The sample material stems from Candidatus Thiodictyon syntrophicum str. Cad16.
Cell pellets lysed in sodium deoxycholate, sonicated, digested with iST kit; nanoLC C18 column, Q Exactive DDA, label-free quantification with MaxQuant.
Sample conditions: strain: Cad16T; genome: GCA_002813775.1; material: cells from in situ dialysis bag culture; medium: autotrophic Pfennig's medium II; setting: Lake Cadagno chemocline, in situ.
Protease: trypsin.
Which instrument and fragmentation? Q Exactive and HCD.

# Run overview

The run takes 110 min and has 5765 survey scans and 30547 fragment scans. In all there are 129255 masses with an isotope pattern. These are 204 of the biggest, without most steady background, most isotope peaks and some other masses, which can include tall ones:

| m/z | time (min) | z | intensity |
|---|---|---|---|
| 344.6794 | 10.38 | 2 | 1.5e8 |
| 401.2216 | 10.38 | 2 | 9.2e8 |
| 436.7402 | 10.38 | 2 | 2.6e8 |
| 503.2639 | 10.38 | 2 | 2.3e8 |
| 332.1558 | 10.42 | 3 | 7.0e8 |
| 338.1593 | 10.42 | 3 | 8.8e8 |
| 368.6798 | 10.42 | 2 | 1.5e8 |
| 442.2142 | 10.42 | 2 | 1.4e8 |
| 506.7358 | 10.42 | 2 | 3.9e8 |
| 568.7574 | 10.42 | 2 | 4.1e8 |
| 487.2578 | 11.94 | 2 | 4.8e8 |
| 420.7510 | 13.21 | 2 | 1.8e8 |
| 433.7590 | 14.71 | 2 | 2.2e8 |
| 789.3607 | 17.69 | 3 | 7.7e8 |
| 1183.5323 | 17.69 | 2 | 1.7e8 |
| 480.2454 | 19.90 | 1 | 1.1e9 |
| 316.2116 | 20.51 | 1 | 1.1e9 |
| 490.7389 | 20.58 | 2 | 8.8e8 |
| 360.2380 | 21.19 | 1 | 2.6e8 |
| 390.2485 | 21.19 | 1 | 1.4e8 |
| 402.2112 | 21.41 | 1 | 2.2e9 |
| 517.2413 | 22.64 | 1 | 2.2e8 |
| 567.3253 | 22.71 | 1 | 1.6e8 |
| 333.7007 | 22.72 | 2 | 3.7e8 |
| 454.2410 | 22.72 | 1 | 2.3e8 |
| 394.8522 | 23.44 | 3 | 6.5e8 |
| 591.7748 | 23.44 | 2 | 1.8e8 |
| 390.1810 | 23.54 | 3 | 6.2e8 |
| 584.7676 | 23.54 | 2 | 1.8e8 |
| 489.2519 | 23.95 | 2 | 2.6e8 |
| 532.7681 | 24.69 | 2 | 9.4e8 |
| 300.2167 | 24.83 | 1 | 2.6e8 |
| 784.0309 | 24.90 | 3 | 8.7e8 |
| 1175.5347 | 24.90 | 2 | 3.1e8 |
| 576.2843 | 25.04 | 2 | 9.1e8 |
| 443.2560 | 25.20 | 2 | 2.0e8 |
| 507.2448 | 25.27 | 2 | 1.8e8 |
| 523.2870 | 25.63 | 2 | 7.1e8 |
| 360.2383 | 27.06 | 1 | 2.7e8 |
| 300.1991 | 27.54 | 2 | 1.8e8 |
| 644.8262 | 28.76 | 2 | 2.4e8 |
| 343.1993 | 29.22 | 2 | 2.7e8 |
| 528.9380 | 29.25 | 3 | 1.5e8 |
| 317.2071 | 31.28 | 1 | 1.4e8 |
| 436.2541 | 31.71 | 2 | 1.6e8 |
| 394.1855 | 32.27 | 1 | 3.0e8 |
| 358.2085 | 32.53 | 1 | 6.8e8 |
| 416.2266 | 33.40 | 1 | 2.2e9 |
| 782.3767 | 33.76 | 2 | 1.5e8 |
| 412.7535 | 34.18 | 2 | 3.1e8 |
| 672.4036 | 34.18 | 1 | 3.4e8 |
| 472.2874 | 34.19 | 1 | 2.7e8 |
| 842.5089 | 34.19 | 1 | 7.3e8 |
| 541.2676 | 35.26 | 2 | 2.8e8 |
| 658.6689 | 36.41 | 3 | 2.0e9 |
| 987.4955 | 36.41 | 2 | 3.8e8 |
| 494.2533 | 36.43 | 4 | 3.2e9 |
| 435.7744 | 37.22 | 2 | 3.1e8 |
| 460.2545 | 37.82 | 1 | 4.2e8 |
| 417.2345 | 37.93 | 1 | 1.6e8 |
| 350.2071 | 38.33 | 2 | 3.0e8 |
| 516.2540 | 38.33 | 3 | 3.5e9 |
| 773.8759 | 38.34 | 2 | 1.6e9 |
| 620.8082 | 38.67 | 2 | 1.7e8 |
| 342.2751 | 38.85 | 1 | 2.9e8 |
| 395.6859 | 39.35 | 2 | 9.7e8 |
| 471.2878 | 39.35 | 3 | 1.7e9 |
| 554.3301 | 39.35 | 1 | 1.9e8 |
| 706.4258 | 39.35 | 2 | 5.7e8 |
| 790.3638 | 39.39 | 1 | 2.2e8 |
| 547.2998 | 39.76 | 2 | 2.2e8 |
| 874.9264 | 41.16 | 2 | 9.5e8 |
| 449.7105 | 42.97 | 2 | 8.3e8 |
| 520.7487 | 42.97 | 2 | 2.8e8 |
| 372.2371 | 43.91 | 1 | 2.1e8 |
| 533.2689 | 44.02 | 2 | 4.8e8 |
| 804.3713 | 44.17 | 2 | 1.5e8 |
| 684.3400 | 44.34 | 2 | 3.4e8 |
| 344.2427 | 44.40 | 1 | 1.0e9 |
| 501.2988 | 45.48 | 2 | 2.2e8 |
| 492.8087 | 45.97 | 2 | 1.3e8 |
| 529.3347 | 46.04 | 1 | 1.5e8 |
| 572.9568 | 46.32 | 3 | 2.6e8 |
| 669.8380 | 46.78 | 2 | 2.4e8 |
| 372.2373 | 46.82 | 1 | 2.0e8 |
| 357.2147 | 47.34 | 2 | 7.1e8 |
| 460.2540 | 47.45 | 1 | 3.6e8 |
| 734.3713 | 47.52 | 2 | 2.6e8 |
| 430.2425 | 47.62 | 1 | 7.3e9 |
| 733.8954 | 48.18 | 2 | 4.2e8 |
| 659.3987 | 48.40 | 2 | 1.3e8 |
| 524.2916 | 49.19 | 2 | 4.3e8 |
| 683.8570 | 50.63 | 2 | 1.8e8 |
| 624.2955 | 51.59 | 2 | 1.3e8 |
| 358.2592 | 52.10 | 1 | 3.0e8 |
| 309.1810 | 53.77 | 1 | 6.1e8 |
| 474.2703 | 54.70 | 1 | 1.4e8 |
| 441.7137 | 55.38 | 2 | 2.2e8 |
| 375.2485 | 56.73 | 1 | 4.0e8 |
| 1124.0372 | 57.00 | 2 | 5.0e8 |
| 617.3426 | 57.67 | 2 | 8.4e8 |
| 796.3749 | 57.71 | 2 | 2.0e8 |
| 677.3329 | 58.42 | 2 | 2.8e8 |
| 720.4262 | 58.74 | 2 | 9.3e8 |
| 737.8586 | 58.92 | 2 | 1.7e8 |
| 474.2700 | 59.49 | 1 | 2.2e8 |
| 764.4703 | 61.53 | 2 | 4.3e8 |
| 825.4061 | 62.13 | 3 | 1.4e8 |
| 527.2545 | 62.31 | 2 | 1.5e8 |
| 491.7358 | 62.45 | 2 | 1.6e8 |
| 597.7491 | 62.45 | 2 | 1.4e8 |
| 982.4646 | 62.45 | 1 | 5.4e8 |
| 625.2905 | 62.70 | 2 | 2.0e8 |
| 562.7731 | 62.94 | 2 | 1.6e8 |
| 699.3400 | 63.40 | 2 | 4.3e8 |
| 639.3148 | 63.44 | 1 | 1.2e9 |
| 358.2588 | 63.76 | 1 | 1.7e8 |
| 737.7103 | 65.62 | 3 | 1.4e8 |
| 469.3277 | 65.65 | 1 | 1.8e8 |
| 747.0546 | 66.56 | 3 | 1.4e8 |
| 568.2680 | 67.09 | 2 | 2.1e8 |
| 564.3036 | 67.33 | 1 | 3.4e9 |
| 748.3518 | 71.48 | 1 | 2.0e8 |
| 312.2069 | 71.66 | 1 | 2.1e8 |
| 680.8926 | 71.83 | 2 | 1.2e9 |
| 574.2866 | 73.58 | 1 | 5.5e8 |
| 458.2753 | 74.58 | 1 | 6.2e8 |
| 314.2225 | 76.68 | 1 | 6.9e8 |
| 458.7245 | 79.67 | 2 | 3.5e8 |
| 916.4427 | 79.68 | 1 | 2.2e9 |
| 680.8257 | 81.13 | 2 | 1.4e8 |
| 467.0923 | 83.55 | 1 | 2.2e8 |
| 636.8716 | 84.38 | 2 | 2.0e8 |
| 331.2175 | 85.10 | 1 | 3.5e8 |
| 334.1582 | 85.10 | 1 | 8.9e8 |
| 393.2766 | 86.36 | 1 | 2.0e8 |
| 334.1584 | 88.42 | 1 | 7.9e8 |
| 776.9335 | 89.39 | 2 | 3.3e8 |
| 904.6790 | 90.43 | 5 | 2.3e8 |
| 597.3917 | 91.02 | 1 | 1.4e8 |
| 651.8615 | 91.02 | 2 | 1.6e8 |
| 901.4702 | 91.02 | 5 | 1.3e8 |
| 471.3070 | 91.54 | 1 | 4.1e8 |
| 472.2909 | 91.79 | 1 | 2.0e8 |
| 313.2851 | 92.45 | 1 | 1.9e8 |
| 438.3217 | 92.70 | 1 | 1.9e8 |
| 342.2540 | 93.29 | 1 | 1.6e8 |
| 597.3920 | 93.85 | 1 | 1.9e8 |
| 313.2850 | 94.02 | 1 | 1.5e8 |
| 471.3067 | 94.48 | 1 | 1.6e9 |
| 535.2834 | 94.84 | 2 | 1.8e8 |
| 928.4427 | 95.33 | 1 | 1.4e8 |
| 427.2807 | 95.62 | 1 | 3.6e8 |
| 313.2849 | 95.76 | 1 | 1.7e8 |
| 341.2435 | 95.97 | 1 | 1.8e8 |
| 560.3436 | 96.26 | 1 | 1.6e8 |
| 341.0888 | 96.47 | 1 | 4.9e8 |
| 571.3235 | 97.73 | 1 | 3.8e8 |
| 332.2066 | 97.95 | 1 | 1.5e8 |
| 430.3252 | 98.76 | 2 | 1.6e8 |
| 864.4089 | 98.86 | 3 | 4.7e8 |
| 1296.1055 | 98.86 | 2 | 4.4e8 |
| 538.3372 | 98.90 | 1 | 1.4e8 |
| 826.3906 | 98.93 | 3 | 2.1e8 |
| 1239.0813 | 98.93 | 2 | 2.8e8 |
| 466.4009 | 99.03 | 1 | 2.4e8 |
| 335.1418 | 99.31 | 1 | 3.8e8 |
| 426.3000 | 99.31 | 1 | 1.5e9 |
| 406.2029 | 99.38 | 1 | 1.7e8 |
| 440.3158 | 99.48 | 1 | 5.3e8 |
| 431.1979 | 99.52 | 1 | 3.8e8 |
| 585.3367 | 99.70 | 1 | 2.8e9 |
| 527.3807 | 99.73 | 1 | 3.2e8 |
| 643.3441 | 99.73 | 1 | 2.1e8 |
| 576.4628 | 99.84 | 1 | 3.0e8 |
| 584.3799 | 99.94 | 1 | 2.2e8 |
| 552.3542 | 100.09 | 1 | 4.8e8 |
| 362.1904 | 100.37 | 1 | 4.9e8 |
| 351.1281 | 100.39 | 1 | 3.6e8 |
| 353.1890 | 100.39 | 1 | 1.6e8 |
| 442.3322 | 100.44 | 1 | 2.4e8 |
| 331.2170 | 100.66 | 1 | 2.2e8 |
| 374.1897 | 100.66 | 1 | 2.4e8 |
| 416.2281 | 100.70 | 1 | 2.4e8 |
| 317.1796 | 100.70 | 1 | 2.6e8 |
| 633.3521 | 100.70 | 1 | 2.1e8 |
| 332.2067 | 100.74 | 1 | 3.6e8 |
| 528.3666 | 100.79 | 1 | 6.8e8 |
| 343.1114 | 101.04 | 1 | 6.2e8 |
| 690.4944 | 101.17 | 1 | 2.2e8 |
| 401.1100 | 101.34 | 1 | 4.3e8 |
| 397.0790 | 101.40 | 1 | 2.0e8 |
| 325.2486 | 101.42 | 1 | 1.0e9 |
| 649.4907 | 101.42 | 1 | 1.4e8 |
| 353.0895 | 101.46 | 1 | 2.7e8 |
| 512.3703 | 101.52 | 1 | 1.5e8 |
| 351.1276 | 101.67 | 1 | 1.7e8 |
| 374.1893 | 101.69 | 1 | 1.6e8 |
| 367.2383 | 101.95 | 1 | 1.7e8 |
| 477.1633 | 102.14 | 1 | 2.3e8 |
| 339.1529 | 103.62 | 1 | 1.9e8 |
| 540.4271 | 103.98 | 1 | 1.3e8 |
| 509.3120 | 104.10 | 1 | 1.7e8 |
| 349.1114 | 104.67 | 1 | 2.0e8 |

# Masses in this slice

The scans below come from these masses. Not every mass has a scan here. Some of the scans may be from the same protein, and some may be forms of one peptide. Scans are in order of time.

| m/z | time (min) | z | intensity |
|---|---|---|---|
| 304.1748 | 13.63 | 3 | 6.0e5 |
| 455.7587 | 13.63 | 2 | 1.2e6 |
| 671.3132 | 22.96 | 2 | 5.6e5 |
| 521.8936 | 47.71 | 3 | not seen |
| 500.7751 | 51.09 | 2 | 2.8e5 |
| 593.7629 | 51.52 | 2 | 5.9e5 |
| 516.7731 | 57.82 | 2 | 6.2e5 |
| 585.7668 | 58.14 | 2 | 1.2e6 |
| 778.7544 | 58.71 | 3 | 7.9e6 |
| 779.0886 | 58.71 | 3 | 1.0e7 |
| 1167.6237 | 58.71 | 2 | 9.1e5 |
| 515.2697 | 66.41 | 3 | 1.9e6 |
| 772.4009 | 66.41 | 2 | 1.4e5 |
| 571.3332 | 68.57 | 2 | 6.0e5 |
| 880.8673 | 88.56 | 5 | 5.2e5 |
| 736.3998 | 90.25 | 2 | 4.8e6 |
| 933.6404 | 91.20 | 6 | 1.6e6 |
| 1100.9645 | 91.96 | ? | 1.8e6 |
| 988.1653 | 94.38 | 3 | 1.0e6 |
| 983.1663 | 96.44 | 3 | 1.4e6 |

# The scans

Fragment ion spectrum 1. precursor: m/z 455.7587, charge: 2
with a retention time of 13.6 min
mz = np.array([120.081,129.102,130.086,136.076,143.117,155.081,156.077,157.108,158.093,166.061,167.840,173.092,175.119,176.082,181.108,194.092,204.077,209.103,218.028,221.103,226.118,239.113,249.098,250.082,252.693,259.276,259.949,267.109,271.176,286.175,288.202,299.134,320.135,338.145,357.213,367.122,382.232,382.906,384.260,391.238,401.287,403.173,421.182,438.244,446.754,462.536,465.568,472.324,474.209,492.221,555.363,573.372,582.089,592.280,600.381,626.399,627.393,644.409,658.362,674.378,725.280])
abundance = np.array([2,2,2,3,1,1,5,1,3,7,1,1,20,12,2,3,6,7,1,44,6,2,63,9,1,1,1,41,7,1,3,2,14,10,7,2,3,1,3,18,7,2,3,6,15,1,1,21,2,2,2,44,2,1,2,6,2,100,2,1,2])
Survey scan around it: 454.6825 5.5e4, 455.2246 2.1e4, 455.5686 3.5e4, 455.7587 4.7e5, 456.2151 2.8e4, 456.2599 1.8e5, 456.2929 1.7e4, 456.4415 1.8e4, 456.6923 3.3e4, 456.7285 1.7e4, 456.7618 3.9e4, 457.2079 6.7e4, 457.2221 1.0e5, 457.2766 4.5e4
Peaks accounted for: y_1+ = 175.119; y_2+ = 288.202; y_3+ = 401.287; y_4+ = 472.324; y_5+ = 573.372; y_6+ = 644.409; y_7++ = 391.238; b_2+ = 267.109; b_3+ = 338.145; y_1-H2O+ = 157.108; y_1-NH3+ = 158.093; y_2-NH3+ = 271.176; y_3-NH3+ = 384.260; y_5-H2O+ = 555.363; y_6-H2O+ = 626.399; y_7-H2O++ = 382.232; b_2-H2O+ = 249.098; b_3-H2O+ = 320.135; b_4-H2O+ = 421.182; b_5-H2O+ = 492.221; a_2+ = 239.113; p-H2O++ = 446.754; AT-H2O internal = 155.081; AT internal = 173.092; HA-CO internal = 181.108; HA internal = 209.103; TAL internal = 286.175; ATAL internal = 357.213
Candidate sequences:
- EHATALIR (very high, 99%)

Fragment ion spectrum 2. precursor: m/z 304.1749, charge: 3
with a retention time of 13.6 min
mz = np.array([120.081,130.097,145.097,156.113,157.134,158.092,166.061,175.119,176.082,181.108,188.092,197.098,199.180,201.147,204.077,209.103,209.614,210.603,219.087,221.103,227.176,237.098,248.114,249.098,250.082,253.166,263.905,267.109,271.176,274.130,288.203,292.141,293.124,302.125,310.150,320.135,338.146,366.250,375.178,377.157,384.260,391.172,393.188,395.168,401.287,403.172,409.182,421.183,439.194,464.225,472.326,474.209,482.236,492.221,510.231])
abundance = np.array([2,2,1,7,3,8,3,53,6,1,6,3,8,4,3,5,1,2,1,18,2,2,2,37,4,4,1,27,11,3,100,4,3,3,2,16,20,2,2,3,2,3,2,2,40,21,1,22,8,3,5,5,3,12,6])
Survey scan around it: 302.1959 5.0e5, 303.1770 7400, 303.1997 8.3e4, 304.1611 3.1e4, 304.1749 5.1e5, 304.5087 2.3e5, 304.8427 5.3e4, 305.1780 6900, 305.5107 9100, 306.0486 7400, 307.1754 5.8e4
Same neutral mass as scan 1, in a different charge state and at about the same time. Recurring here: scan 1's b_2+, b_3+, y_1+, y_2+, y_3+ and y_4+.
Peaks accounted for: y_1+ = 175.119; y_2+ = 288.203; y_3+ = 401.287; y_3++ = 201.147; y_4+ = 472.326; b_2+ = 267.109; b_3+ = 338.146; b_4+ = 439.194; b_5+ = 510.231; y_1-NH3+ = 158.092; y_2-NH3+ = 271.176; y_3-NH3+ = 384.260; b_2-H2O+ = 249.098; b_3-H2O+ = 320.135; b_4-H2O+ = 421.183; b_5-H2O+ = 492.221; a_3+ = 310.150; a_5+ = 482.236; HA-CO internal = 181.108; LI-CO internal = 199.180; HA internal = 209.103; LI internal = 227.176
Candidate sequences:
- EHATALIR (very high, 99%)

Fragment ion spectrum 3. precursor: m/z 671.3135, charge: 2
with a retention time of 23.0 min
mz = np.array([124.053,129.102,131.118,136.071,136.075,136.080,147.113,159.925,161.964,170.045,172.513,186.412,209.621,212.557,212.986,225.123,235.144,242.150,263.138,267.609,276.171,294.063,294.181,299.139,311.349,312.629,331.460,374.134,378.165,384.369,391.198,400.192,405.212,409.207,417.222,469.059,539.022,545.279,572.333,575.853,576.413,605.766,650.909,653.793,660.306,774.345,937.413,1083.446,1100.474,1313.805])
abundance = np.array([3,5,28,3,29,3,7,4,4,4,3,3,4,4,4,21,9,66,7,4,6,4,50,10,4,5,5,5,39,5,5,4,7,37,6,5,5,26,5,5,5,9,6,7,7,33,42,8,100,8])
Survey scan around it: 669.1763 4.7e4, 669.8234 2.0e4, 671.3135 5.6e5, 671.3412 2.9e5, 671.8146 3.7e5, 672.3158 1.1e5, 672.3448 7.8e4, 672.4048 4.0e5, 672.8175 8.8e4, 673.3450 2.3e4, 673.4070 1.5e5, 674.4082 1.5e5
Peaks accounted for: y_3+ = 417.222; y_4+ = 545.279; y_5+ = 660.306; y_6+ = 774.345; y_7+ = 937.413; y_8+ = 1100.474; b_2+ = 242.150; b_3+ = 405.212; y_3-NH3+ = 400.192; y_8-NH3+ = 1083.446; y_9-H2O++ = 605.766; b_2-NH3+ = 225.123; Imm-Y = 136.075
Candidate sequences:
- LQYYNDQNQR (very high, 99%)

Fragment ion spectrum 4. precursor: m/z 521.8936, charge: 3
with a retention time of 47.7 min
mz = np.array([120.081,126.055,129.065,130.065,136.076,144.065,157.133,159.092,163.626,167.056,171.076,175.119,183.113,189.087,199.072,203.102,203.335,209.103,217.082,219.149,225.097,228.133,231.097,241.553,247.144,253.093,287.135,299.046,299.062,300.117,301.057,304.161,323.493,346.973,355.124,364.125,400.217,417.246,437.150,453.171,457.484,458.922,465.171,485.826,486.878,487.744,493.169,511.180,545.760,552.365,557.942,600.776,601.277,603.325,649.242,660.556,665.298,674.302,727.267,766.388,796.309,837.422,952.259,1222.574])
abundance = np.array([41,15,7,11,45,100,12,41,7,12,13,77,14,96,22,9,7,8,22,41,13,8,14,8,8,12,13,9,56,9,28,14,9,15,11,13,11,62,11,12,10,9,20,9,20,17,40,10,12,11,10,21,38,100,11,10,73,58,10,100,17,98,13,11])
Peaks accounted for: y_1+ = 175.119; y_2+ = 304.161; y_3+ = 417.246; y_4+ = 603.325; y_5+ = 766.388; y_6+ = 837.422; y_7++ = 487.744; y_10++ = 674.302; b_2+ = 217.082; y_2-NH3+ = 287.135; y_3-NH3+ = 400.217; y_9-H2O++ = 600.776; y_10-H2O++ = 665.298; b_2-H2O+ = 199.072; b_6-H2O++ = 355.124; a_2+ = 189.087; TE-CO internal = 203.102; HA internal = 209.103; DH-CO internal = 225.097; TE internal = 231.097; DH internal = 253.093; EDHA internal = 453.171; EEDH internal = 511.180; Imm-Y = 136.076; Imm-W = 159.092
Candidate sequences:
- DTEEDHAYWLER (very high, 99%)

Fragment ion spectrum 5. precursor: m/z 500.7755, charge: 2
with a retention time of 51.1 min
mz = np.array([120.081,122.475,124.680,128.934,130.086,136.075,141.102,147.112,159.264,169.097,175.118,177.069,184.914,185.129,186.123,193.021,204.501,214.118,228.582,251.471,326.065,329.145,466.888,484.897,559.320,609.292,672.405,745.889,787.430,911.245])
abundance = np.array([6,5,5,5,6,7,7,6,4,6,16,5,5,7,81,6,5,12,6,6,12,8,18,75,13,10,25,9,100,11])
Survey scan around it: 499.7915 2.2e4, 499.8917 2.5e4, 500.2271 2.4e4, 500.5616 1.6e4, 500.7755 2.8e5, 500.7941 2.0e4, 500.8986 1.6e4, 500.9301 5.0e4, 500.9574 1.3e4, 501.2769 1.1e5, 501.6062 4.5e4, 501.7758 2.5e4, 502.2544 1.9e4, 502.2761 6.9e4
Peaks accounted for: y_1+ = 175.118; y_5+ = 559.320; y_6+ = 672.405; y_7+ = 787.430; b_2+ = 214.118; b_3+ = 329.145; a_2+ = 186.123; LA internal = 185.129
Candidate sequences:
- NVDLAALER (very high, 99%)

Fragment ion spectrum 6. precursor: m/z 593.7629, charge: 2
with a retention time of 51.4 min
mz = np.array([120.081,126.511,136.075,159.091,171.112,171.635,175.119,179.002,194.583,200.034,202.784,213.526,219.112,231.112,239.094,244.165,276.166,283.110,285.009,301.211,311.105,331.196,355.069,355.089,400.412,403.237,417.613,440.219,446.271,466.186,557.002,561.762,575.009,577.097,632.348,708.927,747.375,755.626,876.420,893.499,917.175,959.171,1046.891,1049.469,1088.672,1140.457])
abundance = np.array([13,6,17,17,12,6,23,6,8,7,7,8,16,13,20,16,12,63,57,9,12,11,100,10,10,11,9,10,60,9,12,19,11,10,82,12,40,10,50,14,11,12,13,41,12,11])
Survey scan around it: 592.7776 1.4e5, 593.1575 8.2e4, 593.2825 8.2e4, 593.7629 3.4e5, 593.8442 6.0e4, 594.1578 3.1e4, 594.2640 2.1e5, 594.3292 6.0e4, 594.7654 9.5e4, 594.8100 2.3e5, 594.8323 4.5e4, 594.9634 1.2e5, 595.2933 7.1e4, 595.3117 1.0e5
Peaks accounted for: y_1+ = 175.119; y_2+ = 276.166; y_4+ = 446.271; y_5+ = 632.348; y_6+ = 747.375; y_7+ = 876.420; b_2+ = 311.105; a_2+ = 283.110; p-CH4SO++ = 561.762; GL internal = 171.112; Imm-Y = 136.075; Imm-W = 159.091
Candidate sequences:
- M(ox)YEDWGLTR (very high, 99%)

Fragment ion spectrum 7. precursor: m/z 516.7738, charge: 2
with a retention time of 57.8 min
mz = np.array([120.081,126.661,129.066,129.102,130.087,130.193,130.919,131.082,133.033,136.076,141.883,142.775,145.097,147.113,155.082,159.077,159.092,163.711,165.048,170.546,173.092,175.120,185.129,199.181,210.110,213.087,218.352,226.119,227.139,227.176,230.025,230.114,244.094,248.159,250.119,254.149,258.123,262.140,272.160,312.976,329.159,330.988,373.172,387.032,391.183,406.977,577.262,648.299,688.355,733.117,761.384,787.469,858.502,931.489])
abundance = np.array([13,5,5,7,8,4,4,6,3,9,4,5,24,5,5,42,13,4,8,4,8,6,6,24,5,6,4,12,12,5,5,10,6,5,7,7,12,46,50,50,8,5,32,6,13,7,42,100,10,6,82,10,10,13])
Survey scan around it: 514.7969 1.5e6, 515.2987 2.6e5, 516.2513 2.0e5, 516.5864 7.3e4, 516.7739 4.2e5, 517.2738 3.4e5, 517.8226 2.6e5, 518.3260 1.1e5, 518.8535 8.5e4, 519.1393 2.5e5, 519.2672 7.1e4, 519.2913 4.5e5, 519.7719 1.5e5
Peaks accounted for: y_1+ = 147.113; y_2+ = 262.140; y_3+ = 391.183; y_4+ = 577.262; y_5+ = 648.299; y_6+ = 761.384; y_8+ = 931.489; b_2+ = 159.077; b_3+ = 272.160; y_1-H2O+ = 129.102; y_1-NH3+ = 130.087; y_3-H2O+ = 373.172; b_3-H2O+ = 254.149; a_2+ = 131.082; LA internal = 185.129; LL-CO internal = 199.181; LL internal = 227.176; AW internal = 258.123; Imm-W = 159.092
Candidate sequences:
- TGLLAWEDK (very high, 99%)

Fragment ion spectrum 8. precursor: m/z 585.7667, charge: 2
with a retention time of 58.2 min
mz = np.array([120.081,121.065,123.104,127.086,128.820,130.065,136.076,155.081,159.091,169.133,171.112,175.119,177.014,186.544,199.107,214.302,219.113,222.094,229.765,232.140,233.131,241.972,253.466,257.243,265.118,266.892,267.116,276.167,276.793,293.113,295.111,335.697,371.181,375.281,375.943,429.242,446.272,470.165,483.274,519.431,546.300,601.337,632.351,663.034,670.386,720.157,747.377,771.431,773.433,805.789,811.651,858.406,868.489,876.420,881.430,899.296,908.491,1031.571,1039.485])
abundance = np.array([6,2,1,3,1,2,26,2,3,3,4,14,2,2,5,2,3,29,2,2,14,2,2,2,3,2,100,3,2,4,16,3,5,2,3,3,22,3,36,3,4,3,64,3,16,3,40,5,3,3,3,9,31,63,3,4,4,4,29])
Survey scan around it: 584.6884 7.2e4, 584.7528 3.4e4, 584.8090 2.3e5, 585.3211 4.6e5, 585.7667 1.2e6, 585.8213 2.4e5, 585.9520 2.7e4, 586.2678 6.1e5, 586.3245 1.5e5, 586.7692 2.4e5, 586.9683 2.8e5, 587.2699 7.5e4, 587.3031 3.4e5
Against scan 6, this peptide measures about 15.99 Da lighter. Shared peaks include that scan's y_1+, y_2+, y_4+, y_5+, y_6+ and y_7+. Moved by the same mass: that scan's b_2+ to 295.111.
Peaks accounted for: y_1+ = 175.119; y_2+ = 276.167; y_4+ = 446.272; y_5+ = 632.351; y_6+ = 747.377; y_7+ = 876.420; y_8+ = 1039.485; b_2+ = 295.111; y_4-NH3+ = 429.242; y_7-H2O+ = 858.406; a_2+ = 267.116; GL internal = 171.112; YE-CO internal = 265.118; YE internal = 293.113; Imm-Y = 136.076; Imm-W = 159.091
Candidate sequences:
- MYEDWGLTR (very high, 99%)

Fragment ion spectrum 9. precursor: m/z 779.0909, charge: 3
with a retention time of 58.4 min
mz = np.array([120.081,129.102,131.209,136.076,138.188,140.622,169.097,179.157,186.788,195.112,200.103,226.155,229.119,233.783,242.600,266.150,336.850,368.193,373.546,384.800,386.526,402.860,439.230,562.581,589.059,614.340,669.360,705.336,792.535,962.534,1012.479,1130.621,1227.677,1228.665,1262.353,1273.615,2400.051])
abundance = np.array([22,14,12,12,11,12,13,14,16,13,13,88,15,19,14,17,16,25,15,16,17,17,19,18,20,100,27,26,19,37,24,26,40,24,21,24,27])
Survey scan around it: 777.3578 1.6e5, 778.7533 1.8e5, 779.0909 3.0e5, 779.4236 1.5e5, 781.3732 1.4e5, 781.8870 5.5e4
Peaks accounted for: y_10+ = 962.534; y_12+ = 1130.621; y_13+ = 1227.677; y_13++ = 614.340; b_2+ = 229.119; b_8+ = 669.360; y_2-H2O+ = 226.155; AAG internal = 200.103; PPA internal = 266.150; PAAQ internal = 368.193
Candidate sequences:
- LDAVAAGAAPAAQPPAPPAPTSAPKP with an M+1 precursor (low, 60%)

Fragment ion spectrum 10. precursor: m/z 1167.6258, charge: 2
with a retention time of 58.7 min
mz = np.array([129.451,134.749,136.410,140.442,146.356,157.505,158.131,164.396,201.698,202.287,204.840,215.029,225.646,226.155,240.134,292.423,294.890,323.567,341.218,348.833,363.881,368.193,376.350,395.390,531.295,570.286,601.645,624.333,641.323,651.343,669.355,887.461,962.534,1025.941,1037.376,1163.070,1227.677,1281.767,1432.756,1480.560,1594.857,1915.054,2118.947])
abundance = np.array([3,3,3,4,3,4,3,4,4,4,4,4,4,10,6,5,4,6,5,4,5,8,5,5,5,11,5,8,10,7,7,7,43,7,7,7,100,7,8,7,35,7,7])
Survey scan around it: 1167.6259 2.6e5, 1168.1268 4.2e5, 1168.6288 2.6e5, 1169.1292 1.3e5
Peaks accounted for: y_3+ = 341.218; y_10+ = 962.534; y_13+ = 1227.677; y_17+ = 1594.857; b_8+ = 669.355; y_2-H2O+ = 226.155; b_8-H2O+ = 651.343; AAP internal = 240.134; PAAQ internal = 368.193; PPAPPA internal = 531.295
Candidate sequences:
- LDAVAAGAAPAAQPPAPPAPTSAPKP (low, 60%)

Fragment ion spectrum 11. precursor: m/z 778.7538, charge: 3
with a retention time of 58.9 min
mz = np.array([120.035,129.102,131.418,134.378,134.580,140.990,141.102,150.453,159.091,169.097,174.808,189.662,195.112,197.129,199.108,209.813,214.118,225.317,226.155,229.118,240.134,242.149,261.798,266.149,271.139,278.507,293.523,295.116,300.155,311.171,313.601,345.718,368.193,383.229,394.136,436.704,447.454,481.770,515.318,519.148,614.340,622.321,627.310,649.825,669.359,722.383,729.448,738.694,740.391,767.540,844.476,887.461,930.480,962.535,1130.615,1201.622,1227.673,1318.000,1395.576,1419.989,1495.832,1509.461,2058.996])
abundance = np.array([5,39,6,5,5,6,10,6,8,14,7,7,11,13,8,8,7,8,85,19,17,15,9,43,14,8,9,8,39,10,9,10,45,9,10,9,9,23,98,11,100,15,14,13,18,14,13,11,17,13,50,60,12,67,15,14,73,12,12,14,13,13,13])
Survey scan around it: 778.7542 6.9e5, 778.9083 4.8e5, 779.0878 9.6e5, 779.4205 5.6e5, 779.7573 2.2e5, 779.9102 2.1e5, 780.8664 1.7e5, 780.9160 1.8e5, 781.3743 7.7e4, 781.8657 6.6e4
Peaks accounted for: y_10+ = 962.535; y_10++ = 481.770; y_12+ = 1130.615; y_13+ = 1227.673; y_13++ = 614.340; b_2+ = 229.118; b_3+ = 300.155; b_8+ = 669.359; b_9+ = 740.391; y_2-H2O+ = 226.155; b_9-H2O+ = 722.383; AAP internal = 240.134; AVA internal = 242.149; PPA internal = 266.149; AAQ internal = 271.139; AAPA internal = 311.171; PAAQ internal = 368.193
Candidate sequences:
- LDAVAAGAAPAAQPPAPPAPTSAPKP (high, 90%)

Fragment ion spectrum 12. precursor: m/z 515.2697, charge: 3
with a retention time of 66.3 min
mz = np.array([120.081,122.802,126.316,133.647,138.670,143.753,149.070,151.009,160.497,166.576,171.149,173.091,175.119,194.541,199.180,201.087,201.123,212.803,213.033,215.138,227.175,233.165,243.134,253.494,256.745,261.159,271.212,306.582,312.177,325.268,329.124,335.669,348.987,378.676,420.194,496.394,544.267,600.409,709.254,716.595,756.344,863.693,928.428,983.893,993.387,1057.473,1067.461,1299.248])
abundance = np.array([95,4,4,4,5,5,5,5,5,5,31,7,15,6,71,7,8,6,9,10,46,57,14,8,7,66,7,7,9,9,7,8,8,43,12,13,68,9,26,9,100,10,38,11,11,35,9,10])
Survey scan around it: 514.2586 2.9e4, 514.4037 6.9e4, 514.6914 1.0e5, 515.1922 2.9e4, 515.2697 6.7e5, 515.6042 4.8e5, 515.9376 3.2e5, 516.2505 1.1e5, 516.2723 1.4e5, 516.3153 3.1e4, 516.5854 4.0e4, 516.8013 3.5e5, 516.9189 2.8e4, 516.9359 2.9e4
Peaks accounted for: y_1+ = 175.119; y_2+ = 312.177; y_4+ = 544.267; y_6+ = 756.344; y_6++ = 378.676; y_8+ = 928.428; y_9+ = 1057.473; b_2+ = 227.175; y_7-H2O++ = 420.194; a_2+ = 199.180; AT internal = 173.091; EA internal = 201.087; LE-CO internal = 215.138; LF-CO internal = 233.165; LE internal = 243.134; LF internal = 261.159; Imm-F = 120.081
Candidate sequences:
- ILFLEATPDMTHR (very high, 99%)

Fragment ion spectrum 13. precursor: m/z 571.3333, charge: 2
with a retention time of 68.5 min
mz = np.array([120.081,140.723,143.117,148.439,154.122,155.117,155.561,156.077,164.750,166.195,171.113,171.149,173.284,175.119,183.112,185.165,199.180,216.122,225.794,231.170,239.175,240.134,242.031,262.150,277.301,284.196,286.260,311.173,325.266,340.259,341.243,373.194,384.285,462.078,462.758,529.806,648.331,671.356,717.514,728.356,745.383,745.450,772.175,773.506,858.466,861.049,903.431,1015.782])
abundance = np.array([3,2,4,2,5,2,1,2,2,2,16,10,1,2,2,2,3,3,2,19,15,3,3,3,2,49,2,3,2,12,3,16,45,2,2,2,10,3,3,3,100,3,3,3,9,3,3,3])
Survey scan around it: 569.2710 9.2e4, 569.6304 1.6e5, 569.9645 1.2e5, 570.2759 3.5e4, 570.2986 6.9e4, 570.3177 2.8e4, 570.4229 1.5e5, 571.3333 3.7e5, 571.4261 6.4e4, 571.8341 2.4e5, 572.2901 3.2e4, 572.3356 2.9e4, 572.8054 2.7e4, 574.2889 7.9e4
Peaks accounted for: y_1+ = 175.119; y_2+ = 262.150; y_6+ = 648.331; y_7+ = 745.383; y_7++ = 373.194; y_8+ = 858.466; b_2+ = 171.113; b_3+ = 284.196; y_7-NH3+ = 728.356; a_2+ = 143.117; LLL internal = 340.259
Candidate sequences:
- GLLLPGLSESR (very high, 99%)

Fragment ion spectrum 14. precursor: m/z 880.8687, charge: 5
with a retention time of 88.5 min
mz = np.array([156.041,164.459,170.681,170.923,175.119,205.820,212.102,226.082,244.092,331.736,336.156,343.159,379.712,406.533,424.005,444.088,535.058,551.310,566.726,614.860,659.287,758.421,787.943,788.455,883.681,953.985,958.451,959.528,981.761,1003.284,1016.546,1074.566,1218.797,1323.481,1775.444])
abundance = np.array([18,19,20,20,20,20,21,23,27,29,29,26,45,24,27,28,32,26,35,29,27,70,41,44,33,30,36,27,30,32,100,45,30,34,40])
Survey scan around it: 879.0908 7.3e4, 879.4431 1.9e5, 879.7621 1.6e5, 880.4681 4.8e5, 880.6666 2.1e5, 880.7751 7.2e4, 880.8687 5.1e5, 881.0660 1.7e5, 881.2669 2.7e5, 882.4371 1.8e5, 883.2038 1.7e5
Peaks accounted for: none
Candidate sequences: no confident match

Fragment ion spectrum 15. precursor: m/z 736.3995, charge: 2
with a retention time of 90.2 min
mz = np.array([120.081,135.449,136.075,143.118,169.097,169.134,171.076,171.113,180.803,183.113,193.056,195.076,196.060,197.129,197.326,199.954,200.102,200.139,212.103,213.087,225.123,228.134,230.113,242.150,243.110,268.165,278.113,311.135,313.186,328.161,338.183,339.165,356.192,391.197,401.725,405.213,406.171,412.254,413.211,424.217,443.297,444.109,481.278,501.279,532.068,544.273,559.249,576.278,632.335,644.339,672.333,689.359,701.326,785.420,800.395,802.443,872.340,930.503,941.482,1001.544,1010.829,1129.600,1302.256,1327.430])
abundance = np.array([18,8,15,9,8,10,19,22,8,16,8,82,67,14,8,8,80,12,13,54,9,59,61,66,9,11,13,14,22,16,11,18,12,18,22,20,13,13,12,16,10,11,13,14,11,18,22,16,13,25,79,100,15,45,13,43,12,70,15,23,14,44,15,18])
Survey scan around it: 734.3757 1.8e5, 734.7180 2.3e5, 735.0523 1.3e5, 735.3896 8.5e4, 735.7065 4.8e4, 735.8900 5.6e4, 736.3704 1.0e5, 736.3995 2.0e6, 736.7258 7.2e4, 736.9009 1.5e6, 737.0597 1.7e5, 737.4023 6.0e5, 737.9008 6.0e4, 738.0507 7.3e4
Peaks accounted for: y_2+ = 230.113; b_2+ = 171.113; b_4+ = 412.254; b_6+ = 689.359; b_7+ = 802.443; b_8+ = 930.503; b_9+ = 1001.544; b_10+ = 1129.600; y_2-H2O+ = 212.103; y_2-NH3+ = 213.087; b_6-NH3+ = 672.333; b_7-NH3+ = 785.420; a_2+ = 143.118; LQA internal = 313.186; QAQ internal = 328.161; LQN internal = 356.192; NYL internal = 391.197; YLQ internal = 405.213; QNY internal = 406.171; GLQN internal = 413.211; Imm-Y = 136.075
Candidate sequences:
- IGLQNYLQAQLNP (very high, 99%)

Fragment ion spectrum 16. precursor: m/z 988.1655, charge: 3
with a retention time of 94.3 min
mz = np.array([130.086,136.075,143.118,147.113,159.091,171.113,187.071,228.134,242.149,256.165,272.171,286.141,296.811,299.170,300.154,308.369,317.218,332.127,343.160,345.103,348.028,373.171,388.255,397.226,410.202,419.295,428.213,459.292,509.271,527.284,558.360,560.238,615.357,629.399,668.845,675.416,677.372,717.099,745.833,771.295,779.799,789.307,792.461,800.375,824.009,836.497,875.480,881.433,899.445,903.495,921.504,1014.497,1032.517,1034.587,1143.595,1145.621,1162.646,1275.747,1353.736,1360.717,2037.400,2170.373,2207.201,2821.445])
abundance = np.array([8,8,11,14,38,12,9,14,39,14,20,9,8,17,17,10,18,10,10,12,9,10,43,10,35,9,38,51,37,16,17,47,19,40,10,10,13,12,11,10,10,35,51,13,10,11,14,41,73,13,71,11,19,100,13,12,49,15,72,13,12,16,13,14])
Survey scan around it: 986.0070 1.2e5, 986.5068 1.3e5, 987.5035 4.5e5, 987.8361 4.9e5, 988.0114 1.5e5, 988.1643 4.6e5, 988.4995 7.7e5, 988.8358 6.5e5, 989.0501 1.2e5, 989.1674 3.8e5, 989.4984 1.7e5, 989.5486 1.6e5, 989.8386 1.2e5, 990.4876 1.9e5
Peaks accounted for: y_1+ = 147.113; y_3+ = 317.218; y_4+ = 388.255; y_5+ = 459.292; y_6+ = 558.360; y_7+ = 629.399; y_8+ = 792.461; y_9+ = 921.504; y_10+ = 1034.587; y_11+ = 1162.646; y_19++ = 1032.517; b_2+ = 187.071; b_3+ = 300.154; b_4+ = 428.213; b_5+ = 527.284; b_8+ = 800.375; b_9+ = 899.445; y_1-NH3+ = 130.086; y_9-H2O+ = 903.495; y_11-NH3+ = 1145.621; b_4-H2O+ = 410.202; b_5-H2O+ = 509.271; b_9-H2O+ = 881.433; GL-CO internal = 143.118; GL internal = 171.113; QV internal = 228.134; LQ internal = 242.149; GLQ internal = 299.170; PSM(ox) internal = 332.127; LDN internal = 343.160; DND internal = 345.103; VGTD internal = 373.171; PSM(ox)LD internal = 560.238; Imm-Y = 136.075
Candidate sequences:
- EGLQVGTDVPSM(ox)LDNDLQLEYAVAAGLK (very high, 99%)

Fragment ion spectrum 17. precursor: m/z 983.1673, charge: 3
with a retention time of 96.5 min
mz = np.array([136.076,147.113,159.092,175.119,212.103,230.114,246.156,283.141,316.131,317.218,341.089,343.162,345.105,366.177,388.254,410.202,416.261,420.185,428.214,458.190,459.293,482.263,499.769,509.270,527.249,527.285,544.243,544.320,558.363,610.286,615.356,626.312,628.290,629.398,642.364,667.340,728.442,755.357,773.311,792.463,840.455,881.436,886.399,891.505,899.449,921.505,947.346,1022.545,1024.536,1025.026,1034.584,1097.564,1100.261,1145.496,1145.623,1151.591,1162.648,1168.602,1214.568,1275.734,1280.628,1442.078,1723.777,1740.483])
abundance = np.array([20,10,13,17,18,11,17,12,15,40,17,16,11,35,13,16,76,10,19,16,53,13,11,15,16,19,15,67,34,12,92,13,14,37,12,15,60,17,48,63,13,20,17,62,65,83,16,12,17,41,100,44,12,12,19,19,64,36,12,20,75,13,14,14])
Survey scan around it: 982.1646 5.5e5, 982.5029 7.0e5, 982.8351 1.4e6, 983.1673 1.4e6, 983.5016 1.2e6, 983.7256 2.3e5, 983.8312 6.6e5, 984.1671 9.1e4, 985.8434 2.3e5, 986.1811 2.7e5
Peaks accounted for: y_1+ = 147.113; y_3+ = 317.218; y_4+ = 388.254; y_5+ = 459.293; y_6+ = 558.363; y_7+ = 629.398; y_8+ = 792.463; y_9+ = 921.505; y_10+ = 1034.584; y_11+ = 1162.648; y_12+ = 1275.734; b_4+ = 428.214; b_5+ = 527.285; b_9+ = 899.449; b_12+ = 1214.568; y_11-NH3+ = 1145.623; b_4-H2O+ = 410.202; b_5-H2O+ = 509.270; b_7-H2O+ = 667.340; b_9-H2O+ = 881.436; PSM internal = 316.131; LDN internal = 343.162; DND internal = 345.105; LDND internal = 458.190; PSMLD internal = 544.243; Imm-Y = 136.076
Candidate sequences:
- EGLQVGTDVPSMLDNDLQLEYAVAAGLK with an M+1 precursor (very high, 98%)

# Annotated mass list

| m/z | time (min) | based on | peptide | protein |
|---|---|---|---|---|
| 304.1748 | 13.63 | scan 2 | EHATALIR | Bacterioferritin (A0A2K8U622) |
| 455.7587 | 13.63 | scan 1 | EHATALIR | Bacterioferritin (A0A2K8U622) |
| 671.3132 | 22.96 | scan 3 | LQYYNDQNQR | Cation acetate symporter (A0A2K8UFX2) |
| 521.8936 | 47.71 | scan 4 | DTEEDHAYWLER | Bacterioferritin (A0A2K8U622) |
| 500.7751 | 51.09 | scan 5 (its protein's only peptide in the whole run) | NVDLAALER | lapB (rests on one peptide) |
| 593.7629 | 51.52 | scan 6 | M(ox)YEDWGLTR | Bacterioferritin (A0A2K8U622) |
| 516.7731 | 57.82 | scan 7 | TGLLAWEDK | Cation acetate symporter (A0A2K8UFX2) |
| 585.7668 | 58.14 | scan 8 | MYEDWGLTR | Bacterioferritin (A0A2K8U622) |
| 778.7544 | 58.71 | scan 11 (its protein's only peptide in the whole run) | LDAVAAGAAPAAQPPAPPAPTSAPKP | Uncharacterized protein (A0A2K8U322) (rests on one peptide) |
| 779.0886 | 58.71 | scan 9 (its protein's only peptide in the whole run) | LDAVAAGAAPAAQPPAPPAPTSAPKP with an M+1 precursor (uncertain) | Uncharacterized protein (A0A2K8U322), if the peptide is right (rests on one peptide) |
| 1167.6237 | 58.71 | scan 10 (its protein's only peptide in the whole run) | LDAVAAGAAPAAQPPAPPAPTSAPKP (uncertain) | Uncharacterized protein (A0A2K8U322), if the peptide is right (rests on one peptide) |
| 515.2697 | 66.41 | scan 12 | ILFLEATPDMTHR | Bacterioferritin (A0A2K8U622) |
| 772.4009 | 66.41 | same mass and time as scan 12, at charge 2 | ILFLEATPDMTHR | Bacterioferritin (A0A2K8U622) |
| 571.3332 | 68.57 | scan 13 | GLLLPGLSESR | Cation acetate symporter (A0A2K8UFX2) |
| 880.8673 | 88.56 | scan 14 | not assigned | - |
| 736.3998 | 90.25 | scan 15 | IGLQNYLQAQLNP | Bacterioferritin (A0A2K8U622) |
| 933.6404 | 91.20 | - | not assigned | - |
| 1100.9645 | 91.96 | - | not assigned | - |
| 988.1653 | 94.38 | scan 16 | EGLQVGTDVPSM(ox)LDNDLQLEYAVAAGLK | Bacterioferritin (A0A2K8U622) |
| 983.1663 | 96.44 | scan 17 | EGLQVGTDVPSMLDNDLQLEYAVAAGLK with an M+1 precursor | Bacterioferritin (A0A2K8U622) |

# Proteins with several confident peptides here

- Scans 1, 2, 4, 6, 8, 12, 15, 16 and 17: 6 peptides of Bacterioferritin (THSYN_08610, A0A2K8U622, Candidatus Thiodictyon). These scans cover residues 31-39, 53-60, 62-102, 126-137 and 145-157 of its 157 residues.
- Scans 3, 7 and 13: 3 peptides of Cation acetate symporter (THSYN_27880, A0A2K8UFX2, Candidatus Thiodictyon). These scans cover residues 342-350, 356-365 and 436-446 of its 599 residues.